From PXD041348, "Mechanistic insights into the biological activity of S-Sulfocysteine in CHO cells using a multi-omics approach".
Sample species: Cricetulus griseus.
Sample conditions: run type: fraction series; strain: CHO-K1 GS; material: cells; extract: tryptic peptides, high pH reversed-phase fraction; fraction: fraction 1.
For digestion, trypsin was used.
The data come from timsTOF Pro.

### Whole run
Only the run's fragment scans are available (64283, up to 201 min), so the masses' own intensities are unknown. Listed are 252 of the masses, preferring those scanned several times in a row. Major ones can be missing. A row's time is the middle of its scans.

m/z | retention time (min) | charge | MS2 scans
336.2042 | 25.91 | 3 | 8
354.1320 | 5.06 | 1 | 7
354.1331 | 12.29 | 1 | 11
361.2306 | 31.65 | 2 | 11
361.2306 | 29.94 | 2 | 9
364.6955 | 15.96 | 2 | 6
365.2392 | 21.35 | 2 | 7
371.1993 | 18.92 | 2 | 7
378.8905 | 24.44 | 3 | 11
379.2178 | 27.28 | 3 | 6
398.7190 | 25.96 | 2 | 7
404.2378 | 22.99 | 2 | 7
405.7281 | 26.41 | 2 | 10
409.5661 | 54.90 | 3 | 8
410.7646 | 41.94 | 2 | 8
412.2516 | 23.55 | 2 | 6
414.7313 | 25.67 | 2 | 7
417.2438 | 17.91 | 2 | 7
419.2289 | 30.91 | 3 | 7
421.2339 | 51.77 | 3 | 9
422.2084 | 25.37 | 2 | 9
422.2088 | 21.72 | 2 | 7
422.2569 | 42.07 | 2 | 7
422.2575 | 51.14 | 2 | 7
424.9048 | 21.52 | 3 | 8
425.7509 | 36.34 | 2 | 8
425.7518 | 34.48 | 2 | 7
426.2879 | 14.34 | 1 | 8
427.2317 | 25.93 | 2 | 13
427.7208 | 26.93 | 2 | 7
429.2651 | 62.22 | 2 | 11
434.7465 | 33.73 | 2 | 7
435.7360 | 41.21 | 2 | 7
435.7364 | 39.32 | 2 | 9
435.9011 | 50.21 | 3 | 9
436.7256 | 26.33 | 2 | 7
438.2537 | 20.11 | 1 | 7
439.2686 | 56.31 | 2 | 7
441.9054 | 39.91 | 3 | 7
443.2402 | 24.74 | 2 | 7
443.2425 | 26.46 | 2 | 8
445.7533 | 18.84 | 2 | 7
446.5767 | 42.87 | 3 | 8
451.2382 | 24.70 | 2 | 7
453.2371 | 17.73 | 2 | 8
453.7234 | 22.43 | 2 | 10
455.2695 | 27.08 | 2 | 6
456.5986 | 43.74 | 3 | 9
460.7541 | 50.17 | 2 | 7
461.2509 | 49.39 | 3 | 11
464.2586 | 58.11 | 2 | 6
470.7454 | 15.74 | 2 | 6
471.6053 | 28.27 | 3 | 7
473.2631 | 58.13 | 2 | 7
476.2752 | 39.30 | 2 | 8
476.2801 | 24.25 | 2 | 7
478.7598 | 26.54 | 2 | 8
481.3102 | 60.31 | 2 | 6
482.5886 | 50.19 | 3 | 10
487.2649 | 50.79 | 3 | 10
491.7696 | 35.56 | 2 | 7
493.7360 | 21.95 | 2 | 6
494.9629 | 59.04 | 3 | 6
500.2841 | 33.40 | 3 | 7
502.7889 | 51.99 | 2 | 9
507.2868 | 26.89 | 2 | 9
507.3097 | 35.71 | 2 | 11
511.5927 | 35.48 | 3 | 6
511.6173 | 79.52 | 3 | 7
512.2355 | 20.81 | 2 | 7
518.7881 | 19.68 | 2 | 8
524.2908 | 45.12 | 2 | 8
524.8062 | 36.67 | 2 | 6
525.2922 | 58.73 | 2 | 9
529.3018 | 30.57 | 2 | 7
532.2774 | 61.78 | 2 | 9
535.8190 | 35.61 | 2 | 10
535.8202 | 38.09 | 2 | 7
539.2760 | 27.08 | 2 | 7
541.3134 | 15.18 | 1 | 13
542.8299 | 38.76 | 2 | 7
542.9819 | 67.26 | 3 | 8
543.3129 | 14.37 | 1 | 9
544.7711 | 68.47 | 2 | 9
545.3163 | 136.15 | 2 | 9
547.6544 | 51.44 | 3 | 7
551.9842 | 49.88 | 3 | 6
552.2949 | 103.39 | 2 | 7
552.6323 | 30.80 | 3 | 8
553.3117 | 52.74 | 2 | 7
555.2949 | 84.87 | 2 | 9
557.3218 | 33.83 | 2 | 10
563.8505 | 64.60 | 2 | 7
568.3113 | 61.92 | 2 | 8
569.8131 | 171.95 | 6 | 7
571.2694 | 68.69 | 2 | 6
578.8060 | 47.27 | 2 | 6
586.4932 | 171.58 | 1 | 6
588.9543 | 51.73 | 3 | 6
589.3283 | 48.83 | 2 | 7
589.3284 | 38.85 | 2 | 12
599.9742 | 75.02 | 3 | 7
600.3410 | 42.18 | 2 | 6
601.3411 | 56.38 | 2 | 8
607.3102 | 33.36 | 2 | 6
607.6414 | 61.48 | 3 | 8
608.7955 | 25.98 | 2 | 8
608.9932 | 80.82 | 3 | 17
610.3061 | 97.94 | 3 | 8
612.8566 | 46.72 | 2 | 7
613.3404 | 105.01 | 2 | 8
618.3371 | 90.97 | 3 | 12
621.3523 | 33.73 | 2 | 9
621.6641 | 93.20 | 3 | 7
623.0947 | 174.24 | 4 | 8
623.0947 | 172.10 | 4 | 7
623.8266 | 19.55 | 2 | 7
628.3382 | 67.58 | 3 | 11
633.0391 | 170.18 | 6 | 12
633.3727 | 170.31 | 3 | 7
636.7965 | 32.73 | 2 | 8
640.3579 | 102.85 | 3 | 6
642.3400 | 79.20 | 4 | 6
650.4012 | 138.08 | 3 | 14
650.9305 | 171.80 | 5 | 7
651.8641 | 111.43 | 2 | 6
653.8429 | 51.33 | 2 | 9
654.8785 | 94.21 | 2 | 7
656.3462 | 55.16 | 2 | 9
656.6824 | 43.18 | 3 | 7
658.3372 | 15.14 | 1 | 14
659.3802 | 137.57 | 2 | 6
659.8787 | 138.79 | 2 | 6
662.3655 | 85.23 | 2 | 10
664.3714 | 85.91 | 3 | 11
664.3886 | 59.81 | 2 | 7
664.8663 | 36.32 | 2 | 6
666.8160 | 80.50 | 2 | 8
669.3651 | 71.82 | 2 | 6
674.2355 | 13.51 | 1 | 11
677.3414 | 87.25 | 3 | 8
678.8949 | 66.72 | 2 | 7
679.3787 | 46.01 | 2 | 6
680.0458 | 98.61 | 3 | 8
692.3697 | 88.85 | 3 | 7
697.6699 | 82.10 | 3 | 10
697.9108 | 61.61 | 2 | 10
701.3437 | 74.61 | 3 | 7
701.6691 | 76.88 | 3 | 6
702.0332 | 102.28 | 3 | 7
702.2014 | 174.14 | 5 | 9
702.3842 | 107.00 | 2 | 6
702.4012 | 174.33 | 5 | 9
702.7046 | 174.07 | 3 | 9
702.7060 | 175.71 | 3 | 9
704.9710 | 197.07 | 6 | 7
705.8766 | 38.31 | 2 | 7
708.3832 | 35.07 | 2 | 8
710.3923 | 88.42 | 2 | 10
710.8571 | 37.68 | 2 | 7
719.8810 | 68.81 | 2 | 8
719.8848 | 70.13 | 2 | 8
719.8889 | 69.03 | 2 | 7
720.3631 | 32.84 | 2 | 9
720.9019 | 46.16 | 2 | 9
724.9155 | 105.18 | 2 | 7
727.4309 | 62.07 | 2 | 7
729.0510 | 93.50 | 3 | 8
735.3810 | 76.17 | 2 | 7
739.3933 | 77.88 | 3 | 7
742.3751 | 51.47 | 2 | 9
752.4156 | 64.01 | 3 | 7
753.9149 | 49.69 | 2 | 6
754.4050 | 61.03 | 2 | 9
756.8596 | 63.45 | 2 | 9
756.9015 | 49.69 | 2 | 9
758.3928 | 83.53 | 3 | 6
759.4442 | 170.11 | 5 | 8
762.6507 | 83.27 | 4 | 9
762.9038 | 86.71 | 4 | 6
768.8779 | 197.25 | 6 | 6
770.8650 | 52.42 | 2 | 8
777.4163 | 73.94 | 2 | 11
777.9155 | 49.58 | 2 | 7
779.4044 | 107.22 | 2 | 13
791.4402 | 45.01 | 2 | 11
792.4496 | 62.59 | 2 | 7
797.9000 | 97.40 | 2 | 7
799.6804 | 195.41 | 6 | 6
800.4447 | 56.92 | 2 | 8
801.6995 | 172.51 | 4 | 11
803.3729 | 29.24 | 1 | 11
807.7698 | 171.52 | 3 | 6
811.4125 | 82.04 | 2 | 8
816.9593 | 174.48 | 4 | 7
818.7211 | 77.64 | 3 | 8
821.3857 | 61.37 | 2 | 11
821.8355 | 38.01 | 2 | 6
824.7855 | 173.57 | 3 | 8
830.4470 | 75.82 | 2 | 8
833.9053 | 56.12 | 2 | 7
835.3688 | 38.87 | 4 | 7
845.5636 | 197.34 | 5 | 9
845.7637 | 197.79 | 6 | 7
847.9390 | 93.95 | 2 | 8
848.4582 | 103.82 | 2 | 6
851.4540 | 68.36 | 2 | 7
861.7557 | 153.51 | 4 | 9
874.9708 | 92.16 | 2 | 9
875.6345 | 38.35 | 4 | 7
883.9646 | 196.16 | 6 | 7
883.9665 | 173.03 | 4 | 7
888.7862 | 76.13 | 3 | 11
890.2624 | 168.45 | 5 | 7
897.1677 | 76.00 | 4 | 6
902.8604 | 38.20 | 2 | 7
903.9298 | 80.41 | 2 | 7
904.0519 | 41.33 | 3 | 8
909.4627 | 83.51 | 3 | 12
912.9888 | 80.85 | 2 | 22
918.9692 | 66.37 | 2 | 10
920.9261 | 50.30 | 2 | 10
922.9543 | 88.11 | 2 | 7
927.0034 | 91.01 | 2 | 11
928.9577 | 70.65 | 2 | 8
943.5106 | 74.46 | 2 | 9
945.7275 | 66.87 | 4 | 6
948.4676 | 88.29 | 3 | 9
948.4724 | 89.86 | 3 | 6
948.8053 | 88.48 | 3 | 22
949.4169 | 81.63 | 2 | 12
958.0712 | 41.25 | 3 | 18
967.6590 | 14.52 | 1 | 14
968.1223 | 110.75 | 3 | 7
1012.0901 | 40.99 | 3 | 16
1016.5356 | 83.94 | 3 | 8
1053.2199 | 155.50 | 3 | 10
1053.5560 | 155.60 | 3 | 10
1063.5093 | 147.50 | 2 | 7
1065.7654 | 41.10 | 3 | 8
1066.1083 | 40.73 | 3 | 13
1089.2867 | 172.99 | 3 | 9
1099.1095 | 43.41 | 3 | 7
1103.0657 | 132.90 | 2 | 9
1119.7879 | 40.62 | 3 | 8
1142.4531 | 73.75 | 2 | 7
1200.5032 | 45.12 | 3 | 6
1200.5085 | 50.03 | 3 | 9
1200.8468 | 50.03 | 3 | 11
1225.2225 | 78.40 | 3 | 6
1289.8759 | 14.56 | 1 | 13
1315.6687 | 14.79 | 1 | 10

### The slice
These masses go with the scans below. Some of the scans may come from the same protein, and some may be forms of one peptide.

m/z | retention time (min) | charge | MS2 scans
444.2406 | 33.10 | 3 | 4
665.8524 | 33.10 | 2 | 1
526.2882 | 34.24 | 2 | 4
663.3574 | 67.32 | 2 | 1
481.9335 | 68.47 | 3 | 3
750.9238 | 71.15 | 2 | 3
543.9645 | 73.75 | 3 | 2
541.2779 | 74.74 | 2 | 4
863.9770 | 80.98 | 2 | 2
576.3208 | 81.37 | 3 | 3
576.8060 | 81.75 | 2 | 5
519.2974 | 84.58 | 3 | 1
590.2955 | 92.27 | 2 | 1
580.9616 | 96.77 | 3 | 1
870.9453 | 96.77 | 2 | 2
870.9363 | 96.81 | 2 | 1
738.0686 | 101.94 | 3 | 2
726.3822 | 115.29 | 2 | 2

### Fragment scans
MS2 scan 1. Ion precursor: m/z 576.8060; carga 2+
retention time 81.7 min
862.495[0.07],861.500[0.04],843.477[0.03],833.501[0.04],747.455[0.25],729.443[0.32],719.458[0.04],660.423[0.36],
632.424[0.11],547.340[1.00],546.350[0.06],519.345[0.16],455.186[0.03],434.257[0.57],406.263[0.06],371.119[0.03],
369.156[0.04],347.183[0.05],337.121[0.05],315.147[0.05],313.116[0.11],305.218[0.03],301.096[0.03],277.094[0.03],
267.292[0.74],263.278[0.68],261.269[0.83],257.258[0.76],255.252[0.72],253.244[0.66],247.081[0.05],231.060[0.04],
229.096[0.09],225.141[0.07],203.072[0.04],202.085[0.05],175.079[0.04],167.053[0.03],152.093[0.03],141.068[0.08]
Possible identities:
* (+304.21)-ELISNASD, fairly confident, 95%
Protein: Endoplasmin (Hsp90b1, G3HQM6)
Fragment annotation: 406.263 a1, 434.257 b1, 519.345 a2, 547.340 b2, 632.424 a3, 660.423 b3, 719.458 a4, 729.443 b4-H2O, 747.455 b4, 833.501 a5, 861.500 b5

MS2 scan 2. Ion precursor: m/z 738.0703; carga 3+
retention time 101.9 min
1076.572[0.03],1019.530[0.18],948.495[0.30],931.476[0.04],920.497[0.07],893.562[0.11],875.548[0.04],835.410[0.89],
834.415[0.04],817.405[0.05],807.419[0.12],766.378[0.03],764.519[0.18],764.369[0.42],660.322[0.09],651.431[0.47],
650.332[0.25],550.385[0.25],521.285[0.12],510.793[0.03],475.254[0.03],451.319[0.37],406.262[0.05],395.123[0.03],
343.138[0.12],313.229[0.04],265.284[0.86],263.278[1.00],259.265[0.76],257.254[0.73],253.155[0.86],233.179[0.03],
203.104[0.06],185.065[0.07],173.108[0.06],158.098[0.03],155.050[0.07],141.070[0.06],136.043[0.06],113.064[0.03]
Possible identities:
* (+304.21)-TDENALAGNEELTVK(+304.21), confident, 99%
Protein: Endoplasmin (Hsp90b1, G3HQM6)
Fragment annotation: 406.262 b1, 451.319 y1, 521.285 b2, 550.385 y2, 650.332 b3, 651.431 y3, 764.369 b4, 764.519 y4, 807.419 a5, 817.405 b5-H2O, 835.410 b5, 875.548 y5-H2O, 893.562 y5, 920.497 a6, 931.476 b6-NH3, 948.495 b6, 1019.530 b7

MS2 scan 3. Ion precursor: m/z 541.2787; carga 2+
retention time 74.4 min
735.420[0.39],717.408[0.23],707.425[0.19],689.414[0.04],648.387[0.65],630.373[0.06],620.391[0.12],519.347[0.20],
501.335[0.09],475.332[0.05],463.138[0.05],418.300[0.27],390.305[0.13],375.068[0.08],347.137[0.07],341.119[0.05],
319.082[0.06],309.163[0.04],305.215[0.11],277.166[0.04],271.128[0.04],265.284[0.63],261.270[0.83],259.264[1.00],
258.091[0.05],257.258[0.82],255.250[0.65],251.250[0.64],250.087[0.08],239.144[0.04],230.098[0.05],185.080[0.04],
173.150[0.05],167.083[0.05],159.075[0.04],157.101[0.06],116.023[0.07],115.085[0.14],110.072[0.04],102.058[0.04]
Possible identities:
* (+304.21)-LTESPC(+57.02)A, fairly confident, 95%
Protein: Endoplasmin (Hsp90b1, G3HQM6)
Fragment annotation: 250.087 y2, 305.215 whole tag, 347.137 y3, 390.305 a1, 418.300 b1, 501.335 b2-H2O, 519.347 b2, 620.391 a3, 630.373 b3-H2O, 648.387 b3, 707.425 a4, 717.408 b4-H2O, 735.420 b4

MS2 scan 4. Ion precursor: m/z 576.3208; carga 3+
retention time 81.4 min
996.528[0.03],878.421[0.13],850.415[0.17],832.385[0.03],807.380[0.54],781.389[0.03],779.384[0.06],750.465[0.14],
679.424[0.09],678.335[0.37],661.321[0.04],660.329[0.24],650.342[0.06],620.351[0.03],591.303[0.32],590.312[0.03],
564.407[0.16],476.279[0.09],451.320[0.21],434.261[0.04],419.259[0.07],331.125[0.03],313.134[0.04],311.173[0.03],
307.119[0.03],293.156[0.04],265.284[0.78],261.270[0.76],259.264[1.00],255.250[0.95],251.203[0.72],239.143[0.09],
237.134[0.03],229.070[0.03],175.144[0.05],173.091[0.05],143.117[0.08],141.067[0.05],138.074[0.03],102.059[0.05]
Possible identities:
* (+304.21)-GGGDSEAVADIK(+304.21), confident, 99%
Protein: Nitric oxide associated 1 (A0A8C2MNI6)
Fragment annotation: 419.259 b2, 451.320 y1, 476.279 b3, 564.407 y2, 591.303 b4, 650.342 a5, 660.329 b5-H2O, 678.335 b5, 679.424 y3, 750.465 y4, 779.384 a6, 807.380 b6, 878.421 b7

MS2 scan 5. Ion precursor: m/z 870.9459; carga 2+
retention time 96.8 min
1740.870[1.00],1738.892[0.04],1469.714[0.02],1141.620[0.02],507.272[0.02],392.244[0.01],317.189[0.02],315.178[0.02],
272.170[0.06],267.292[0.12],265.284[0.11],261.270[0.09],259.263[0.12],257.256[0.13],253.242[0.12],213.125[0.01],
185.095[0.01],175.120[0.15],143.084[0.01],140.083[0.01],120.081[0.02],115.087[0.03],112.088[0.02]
Possible identities:
* (+304.21)-SDSNEFSVIADPR, tentative, 60%
Protein: Endoplasmin (Hsp90b1, G3HQM6), if the peptide is right
Fragment annotation: 112.088 immonium R-NH3, 120.081 immonium F, 175.120 y1, 272.170 y2, 392.244 b1, 507.272 b2, 1469.714 b11, 1740.870 precursor

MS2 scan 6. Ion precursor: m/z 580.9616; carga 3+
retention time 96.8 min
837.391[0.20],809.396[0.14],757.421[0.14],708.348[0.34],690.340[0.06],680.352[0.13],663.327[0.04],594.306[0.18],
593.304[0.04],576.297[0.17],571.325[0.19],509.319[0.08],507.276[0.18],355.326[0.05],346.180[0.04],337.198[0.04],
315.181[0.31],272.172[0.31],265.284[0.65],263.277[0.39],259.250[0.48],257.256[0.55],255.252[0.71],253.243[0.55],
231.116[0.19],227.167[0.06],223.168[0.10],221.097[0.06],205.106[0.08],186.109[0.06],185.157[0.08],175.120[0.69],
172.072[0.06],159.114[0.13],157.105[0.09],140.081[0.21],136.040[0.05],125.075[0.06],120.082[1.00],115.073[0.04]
Possible identities:
* (+304.21)-SDSNEFSVIADPR, confident, 99%
Protein: Endoplasmin (Hsp90b1, G3HQM6)
Fragment annotation: 120.082 immonium F, 175.120 y1, 272.172 y2, 507.276 b2, 571.325 y5, 576.297 b3-H2O, 594.306 b3, 680.352 a4, 690.340 b4-H2O, 708.348 b4, 757.421 y7, 809.396 a5, 837.391 b5

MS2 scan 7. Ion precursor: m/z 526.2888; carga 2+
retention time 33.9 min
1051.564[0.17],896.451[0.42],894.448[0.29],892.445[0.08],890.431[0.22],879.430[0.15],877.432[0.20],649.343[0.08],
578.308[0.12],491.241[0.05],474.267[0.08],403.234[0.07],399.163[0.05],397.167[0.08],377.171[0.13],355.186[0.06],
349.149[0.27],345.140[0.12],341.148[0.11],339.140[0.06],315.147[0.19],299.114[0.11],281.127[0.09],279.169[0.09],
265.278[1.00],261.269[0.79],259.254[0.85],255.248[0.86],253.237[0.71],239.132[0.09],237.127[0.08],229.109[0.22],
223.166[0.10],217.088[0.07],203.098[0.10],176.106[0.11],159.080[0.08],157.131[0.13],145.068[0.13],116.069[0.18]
Possible identities: unassigned

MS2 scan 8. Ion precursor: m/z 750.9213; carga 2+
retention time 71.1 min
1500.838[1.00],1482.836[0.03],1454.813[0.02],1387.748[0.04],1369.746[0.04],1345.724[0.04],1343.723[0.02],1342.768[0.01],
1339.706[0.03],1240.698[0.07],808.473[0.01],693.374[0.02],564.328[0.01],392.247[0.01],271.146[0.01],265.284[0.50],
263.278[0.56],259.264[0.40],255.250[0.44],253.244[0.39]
Possible identities:
* (+304.21)-STAEK(+304.21)DEL, fairly confident, 90%
Protein: Endoplasmin (Hsp90b1, G3HQM6)
Fragment annotation: 392.247 b1, 564.328 b3, 693.374 b4, 808.473 y4, 1240.698 b6, 1369.746 b7, 1500.838 precursor

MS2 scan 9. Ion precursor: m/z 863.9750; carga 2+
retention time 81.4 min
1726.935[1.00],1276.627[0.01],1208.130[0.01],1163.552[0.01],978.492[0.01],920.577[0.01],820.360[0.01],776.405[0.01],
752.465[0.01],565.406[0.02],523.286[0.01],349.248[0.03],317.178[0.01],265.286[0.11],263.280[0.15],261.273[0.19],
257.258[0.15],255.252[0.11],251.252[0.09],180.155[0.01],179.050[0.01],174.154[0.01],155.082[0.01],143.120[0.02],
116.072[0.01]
Possible identities:
* (+304.21)-GGGDSEAVADIK(+304.21), fairly confident, 90%
Protein: Nitric oxide associated 1 (A0A8C2MNI6)
Fragment annotation: 920.577 y6, 1163.552 b10, 1276.627 b11

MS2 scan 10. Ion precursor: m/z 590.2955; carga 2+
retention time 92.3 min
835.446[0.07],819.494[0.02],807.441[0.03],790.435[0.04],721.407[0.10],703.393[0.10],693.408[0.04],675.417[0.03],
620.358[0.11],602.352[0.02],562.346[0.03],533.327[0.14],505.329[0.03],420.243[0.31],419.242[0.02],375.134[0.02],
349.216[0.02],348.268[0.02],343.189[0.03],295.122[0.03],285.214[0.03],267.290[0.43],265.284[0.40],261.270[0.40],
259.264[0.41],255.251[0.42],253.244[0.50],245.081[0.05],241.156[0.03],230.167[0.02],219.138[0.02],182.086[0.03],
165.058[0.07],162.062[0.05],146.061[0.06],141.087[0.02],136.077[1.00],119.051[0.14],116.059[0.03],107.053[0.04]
Possible identities:
* (+304.21)-DISTNYY, fairly confident, 90%
Protein: Endoplasmin (Hsp90b1, G3HQM6)
Fragment annotation: 136.077 immonium Y, 420.243 b1, 505.329 a2, 533.327 b2, 602.352 b3-H2O, 620.358 b3, 693.408 a4, 703.393 b4-H2O, 721.407 b4, 835.446 b5

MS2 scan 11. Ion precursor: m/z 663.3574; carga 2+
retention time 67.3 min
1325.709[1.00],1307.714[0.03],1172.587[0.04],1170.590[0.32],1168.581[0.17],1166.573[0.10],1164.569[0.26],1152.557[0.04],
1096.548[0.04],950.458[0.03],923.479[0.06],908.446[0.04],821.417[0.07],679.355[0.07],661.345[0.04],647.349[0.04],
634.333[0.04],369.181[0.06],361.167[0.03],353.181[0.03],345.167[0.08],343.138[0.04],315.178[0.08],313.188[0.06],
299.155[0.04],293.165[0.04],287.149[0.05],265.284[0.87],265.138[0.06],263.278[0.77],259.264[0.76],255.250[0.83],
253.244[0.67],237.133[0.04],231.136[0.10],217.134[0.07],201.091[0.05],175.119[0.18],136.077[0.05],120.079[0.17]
Possible identities:
* (+304.21)-AESSPFVER, fairly confident, 85%
Protein: Endoplasmin (Hsp90b1, G3HQM6)
Fragment annotation: 120.079 immonium F, 175.119 y1, 647.349 y5, 661.345 b4-H2O, 679.355 b4, 821.417 y7, 923.479 b6, 950.458 y8, 1325.709 precursor

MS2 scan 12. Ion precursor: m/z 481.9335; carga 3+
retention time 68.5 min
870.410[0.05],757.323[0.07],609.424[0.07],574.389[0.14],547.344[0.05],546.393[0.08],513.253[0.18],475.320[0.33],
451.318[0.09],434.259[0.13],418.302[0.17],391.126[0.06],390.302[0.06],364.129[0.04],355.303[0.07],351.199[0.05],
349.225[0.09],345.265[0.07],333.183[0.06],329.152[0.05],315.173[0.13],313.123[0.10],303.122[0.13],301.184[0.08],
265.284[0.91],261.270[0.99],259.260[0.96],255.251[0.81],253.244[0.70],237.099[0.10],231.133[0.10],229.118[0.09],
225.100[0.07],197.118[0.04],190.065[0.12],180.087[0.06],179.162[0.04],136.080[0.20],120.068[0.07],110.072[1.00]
Possible identities:
* (+304.21)-LGVIEDHSNR, confident, 99%
Protein: Endoplasmin (Hsp90b1, G3HQM6)
Fragment annotation: 110.072 immonium H, 180.087 y3-NH3^2, 390.302 a1, 418.302 b1, 475.320 b2, 513.253 y4, 546.393 a3, 574.389 b3, 757.323 y6, 870.410 y7

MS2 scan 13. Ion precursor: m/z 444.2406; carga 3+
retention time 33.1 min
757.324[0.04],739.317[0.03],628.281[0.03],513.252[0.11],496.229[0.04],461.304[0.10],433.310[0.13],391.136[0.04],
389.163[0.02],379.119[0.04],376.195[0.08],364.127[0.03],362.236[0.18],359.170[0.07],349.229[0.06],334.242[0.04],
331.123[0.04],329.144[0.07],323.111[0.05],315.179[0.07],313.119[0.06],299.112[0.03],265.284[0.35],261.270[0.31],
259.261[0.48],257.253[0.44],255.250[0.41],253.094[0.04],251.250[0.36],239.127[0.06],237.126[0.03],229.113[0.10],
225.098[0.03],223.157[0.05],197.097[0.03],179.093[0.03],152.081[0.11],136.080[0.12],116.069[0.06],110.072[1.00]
Relative to scan 12, the neutral mass is about 113.08 Da lighter. The peaks in common include that scan's y4 and y6. Moved by the same mass: scan 12's b2 to 362.236 (b1 here), b3 to 461.304 (b2 here).
Possible identities:
* (+304.21)-GVIEDHSNR, confident, 99%
Protein: Endoplasmin (Hsp90b1, G3HQM6)
Fragment annotation: 110.072 immonium H, 334.242 a1, 359.170 y3-NH3, 362.236 b1, 376.195 y3, 433.310 a2, 461.304 b2, 496.229 y4-NH3, 513.252 y4, 628.281 y5, 739.317 y6-H2O, 757.324 y6

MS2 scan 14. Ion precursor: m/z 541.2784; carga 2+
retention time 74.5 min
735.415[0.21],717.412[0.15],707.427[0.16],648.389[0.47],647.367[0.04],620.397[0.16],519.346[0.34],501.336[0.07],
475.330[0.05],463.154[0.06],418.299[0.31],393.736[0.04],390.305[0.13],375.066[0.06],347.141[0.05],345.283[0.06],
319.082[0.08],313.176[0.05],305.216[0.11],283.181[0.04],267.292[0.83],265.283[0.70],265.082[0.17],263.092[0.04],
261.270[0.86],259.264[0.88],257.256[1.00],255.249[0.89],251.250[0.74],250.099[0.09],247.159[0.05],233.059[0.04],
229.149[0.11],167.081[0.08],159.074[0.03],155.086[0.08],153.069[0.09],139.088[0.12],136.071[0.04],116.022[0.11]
Same precursor as scan 3 and at about the same time. The peaks in common include that scan's b1, b2, b3, b4 and y3.
Possible identities:
* (+304.21)-LTESPC(+57.02)A, fairly confident, 90%
Protein: Endoplasmin (Hsp90b1, G3HQM6)
Fragment annotation: 305.216 whole tag, 347.141 y3, 390.305 a1, 418.299 b1, 501.336 b2-H2O, 519.346 b2, 620.397 a3, 648.389 b3, 707.427 a4, 717.412 b4-H2O, 735.415 b4

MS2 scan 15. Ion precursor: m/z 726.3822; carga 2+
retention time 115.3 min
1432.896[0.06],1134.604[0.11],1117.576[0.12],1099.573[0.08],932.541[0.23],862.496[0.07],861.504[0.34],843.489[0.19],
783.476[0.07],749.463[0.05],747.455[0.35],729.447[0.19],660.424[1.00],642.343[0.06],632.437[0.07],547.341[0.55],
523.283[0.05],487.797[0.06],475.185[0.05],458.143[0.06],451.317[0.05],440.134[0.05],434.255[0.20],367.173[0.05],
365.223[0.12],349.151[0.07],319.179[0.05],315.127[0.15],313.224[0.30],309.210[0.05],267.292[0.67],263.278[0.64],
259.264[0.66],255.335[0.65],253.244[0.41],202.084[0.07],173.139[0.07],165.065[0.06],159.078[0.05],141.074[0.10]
Relative to scan 1, this peptide measures about 299.15 Da heavier. The peaks in common include scan 1's b1, b2, b3, b4 and b5.
Possible identities:
* (+304.21)-ELISNASDALD, confident, 99%
Protein: Endoplasmin (Hsp90b1, G3HQM6)
Fragment annotation: 159.078 internal-AS, 202.084 internal-SN, 434.255 b1, 547.341 b2, 632.437 a3, 660.424 b3, 729.447 b4-H2O, 747.455 b4, 843.489 b5-H2O, 861.504 b5, 932.541 b6, 1117.576 b8-NH3, 1134.604 b8

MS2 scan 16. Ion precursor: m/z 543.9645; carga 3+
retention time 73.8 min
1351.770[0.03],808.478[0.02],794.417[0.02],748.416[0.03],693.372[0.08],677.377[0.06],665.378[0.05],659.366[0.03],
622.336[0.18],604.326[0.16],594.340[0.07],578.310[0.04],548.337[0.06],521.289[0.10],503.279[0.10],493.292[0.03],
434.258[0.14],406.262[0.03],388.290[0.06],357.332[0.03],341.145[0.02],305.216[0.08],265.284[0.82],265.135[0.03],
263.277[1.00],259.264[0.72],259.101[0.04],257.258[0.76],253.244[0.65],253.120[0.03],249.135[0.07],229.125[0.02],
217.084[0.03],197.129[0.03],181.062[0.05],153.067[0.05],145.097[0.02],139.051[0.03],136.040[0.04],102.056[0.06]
Compared with scan 8, the neutral mass is about 129.04 Da heavier. Recurring here: that scan's y4. Moved by the same mass: that scan's b1 to 521.289 (b2 here), b3 to 693.372 (b4 here).
Possible identities:
* (+304.21)-ESTAEK(+304.21)DEL, confident, 99%
Protein: Endoplasmin (Hsp90b1, G3HQM6)
Fragment annotation: 102.056 immonium E, 305.216 whole tag, 406.262 a1, 434.258 b1, 493.292 a2, 503.279 b2-H2O, 521.289 b2, 594.340 a3, 604.326 b3-H2O, 622.336 b3, 665.378 a4, 693.372 b4, 808.478 y4

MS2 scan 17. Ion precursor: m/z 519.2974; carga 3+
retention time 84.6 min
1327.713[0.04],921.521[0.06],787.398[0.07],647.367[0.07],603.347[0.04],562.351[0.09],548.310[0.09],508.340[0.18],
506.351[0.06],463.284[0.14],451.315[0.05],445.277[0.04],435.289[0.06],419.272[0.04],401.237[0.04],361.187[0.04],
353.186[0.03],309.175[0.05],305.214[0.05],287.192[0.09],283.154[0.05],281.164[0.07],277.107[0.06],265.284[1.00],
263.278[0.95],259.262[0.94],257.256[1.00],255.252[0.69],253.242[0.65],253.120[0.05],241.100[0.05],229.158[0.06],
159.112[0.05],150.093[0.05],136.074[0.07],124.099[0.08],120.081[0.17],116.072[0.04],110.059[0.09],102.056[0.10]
Possible identities:
* (+304.21)-GTVEEDLGK(+304.21), tentative, 45%
* (+304.21)-SAVEDEGLK(+304.21), doubtful, 15%
Different peptides fit this precursor.
Protein: Endoplasmin (Hsp90b1, G3HQM6), if the peptide is right
Fragment annotation for the first candidate: 102.056 immonium E, 305.214 whole tag, 435.289 a2, 445.277 b2-H2O, 451.315 y1, 463.284 b2, 508.340 y2, 562.351 b3

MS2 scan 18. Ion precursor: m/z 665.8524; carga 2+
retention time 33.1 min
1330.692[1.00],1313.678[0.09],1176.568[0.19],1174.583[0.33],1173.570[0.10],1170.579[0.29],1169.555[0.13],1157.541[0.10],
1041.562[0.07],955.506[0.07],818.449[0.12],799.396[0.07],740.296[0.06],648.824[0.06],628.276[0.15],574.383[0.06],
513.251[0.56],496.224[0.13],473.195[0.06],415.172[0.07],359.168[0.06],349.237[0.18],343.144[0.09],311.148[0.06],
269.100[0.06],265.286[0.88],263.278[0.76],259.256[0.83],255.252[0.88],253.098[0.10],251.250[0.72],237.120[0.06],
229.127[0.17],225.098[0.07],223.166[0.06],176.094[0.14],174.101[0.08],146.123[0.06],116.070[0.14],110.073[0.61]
Possible identities:
* (+304.21)-GVIEDHSNR, confident, 99%
Protein: Endoplasmin (Hsp90b1, G3HQM6)
Fragment annotation: 110.073 immonium H, 359.168 y3-NH3, 496.224 y4-NH3, 513.251 y4, 574.383 b3, 628.276 y5, 740.296 y6-NH3, 818.449 b5, 955.506 b6, 1330.692 precursor

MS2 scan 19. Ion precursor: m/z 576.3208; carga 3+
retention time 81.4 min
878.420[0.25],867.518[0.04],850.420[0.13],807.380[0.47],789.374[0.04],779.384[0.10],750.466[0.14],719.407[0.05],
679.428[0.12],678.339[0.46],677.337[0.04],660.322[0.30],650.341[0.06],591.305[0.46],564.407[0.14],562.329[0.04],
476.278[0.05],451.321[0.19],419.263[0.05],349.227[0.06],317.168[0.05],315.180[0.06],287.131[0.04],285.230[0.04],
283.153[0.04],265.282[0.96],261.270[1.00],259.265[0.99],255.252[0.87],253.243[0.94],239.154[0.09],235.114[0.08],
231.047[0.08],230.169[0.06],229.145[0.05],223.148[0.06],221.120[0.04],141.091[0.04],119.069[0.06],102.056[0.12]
The same precursor as scan 4 and at about the same time. Shared peaks include that scan's b4, b5, b6, b7, y1, y2, y3 and y4.
Possible identities:
* (+304.21)-GGGDSEAVADIK(+304.21), confident, 99%
Protein: Nitric oxide associated 1 (A0A8C2MNI6)
Fragment annotation: 102.056 immonium E, 419.263 b2, 451.321 y1, 476.278 b3, 564.407 y2, 591.305 b4, 650.341 a5, 660.322 b5-H2O, 678.339 b5, 679.428 y3, 750.466 y4, 779.384 a6, 789.374 b6-H2O, 807.380 b6, 850.420 a7, 878.420 b7

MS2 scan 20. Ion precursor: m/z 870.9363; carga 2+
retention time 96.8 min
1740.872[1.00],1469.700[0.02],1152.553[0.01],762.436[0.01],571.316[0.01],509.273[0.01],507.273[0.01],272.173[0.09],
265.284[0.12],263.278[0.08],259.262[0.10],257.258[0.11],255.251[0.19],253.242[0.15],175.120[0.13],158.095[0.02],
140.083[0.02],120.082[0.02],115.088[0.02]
The same neutral mass as scan 6, at another charge and at about the same time. Recurring here: that scan's b2, y1, y2 and y5.
Possible identities:
* (+304.21)-SDSNEFSVIADPR, fairly confident, 90%
Protein: Endoplasmin (Hsp90b1, G3HQM6)
Fragment annotation: 120.082 immonium F, 158.095 y1-NH3, 175.120 y1, 272.173 y2, 507.273 b2, 571.316 y5, 1152.553 b8-H2O, 1469.700 b11, 1740.872 precursor

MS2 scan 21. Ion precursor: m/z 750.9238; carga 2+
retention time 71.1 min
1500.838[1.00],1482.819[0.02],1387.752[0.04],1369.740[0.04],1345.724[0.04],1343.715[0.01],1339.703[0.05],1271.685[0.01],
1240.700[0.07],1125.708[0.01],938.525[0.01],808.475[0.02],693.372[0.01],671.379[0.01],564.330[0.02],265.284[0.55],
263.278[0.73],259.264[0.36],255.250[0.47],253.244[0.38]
Same precursor as scan 8 and at about the same time. Recurring here: that scan's b3, b4, b6, b7 and y4.
Possible identities:
* (+304.21)-STAEK(+304.21)DEL, fairly confident, 85%
Protein: Endoplasmin (Hsp90b1, G3HQM6)
Fragment annotation: 564.330 b3, 693.372 b4, 808.475 y4, 1240.700 b6, 1369.740 b7, 1500.838 precursor

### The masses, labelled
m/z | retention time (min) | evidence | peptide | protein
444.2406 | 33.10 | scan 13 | (+304.21)-GVIEDHSNR | Hsp90b1
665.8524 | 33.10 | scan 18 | (+304.21)-GVIEDHSNR | Hsp90b1
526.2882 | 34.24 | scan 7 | unknown | -
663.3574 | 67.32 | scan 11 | (+304.21)-AESSPFVER | Hsp90b1
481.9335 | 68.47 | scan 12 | (+304.21)-LGVIEDHSNR | Hsp90b1
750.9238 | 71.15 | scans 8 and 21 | (+304.21)-STAEK(+304.21)DEL | Hsp90b1
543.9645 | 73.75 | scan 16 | (+304.21)-ESTAEK(+304.21)DEL | Hsp90b1
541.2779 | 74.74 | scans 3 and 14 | (+304.21)-LTESPC(+57.02)A | Hsp90b1
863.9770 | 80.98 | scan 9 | (+304.21)-GGGDSEAVADIK(+304.21) | Nitric oxide associated 1 (A0A8C2MNI6)
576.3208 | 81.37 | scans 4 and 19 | (+304.21)-GGGDSEAVADIK(+304.21) | Nitric oxide associated 1 (A0A8C2MNI6)
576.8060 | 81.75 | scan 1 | (+304.21)-ELISNASD | Hsp90b1
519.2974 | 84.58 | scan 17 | (+304.21)-GTVEEDLGK(+304.21) (only a guess) | Hsp90b1, if the peptide is right
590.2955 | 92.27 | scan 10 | (+304.21)-DISTNYY | Hsp90b1
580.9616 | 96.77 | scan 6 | (+304.21)-SDSNEFSVIADPR | Hsp90b1
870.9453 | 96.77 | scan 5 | (+304.21)-SDSNEFSVIADPR (uncertain) | Hsp90b1, if the peptide is right
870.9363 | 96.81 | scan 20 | (+304.21)-SDSNEFSVIADPR | Hsp90b1
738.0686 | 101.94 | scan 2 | (+304.21)-TDENALAGNEELTVK(+304.21) | Hsp90b1
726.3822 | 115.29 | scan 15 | (+304.21)-ELISNASDALD | Hsp90b1

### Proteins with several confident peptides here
- Scans 1, 2, 3, 6, 8, 10, 11, 12, 13, 14, 15, 16, 18, 20 and 21: 11 peptides of Endoplasmin (Hsp90b1, G3HQM6). These scans cover residues 103-113, 121-135, 225-237, 494-503, 549-557, 640-646, 672-678 and 795-803 of its 803 residues. Scans 5 and 17 may belong here too.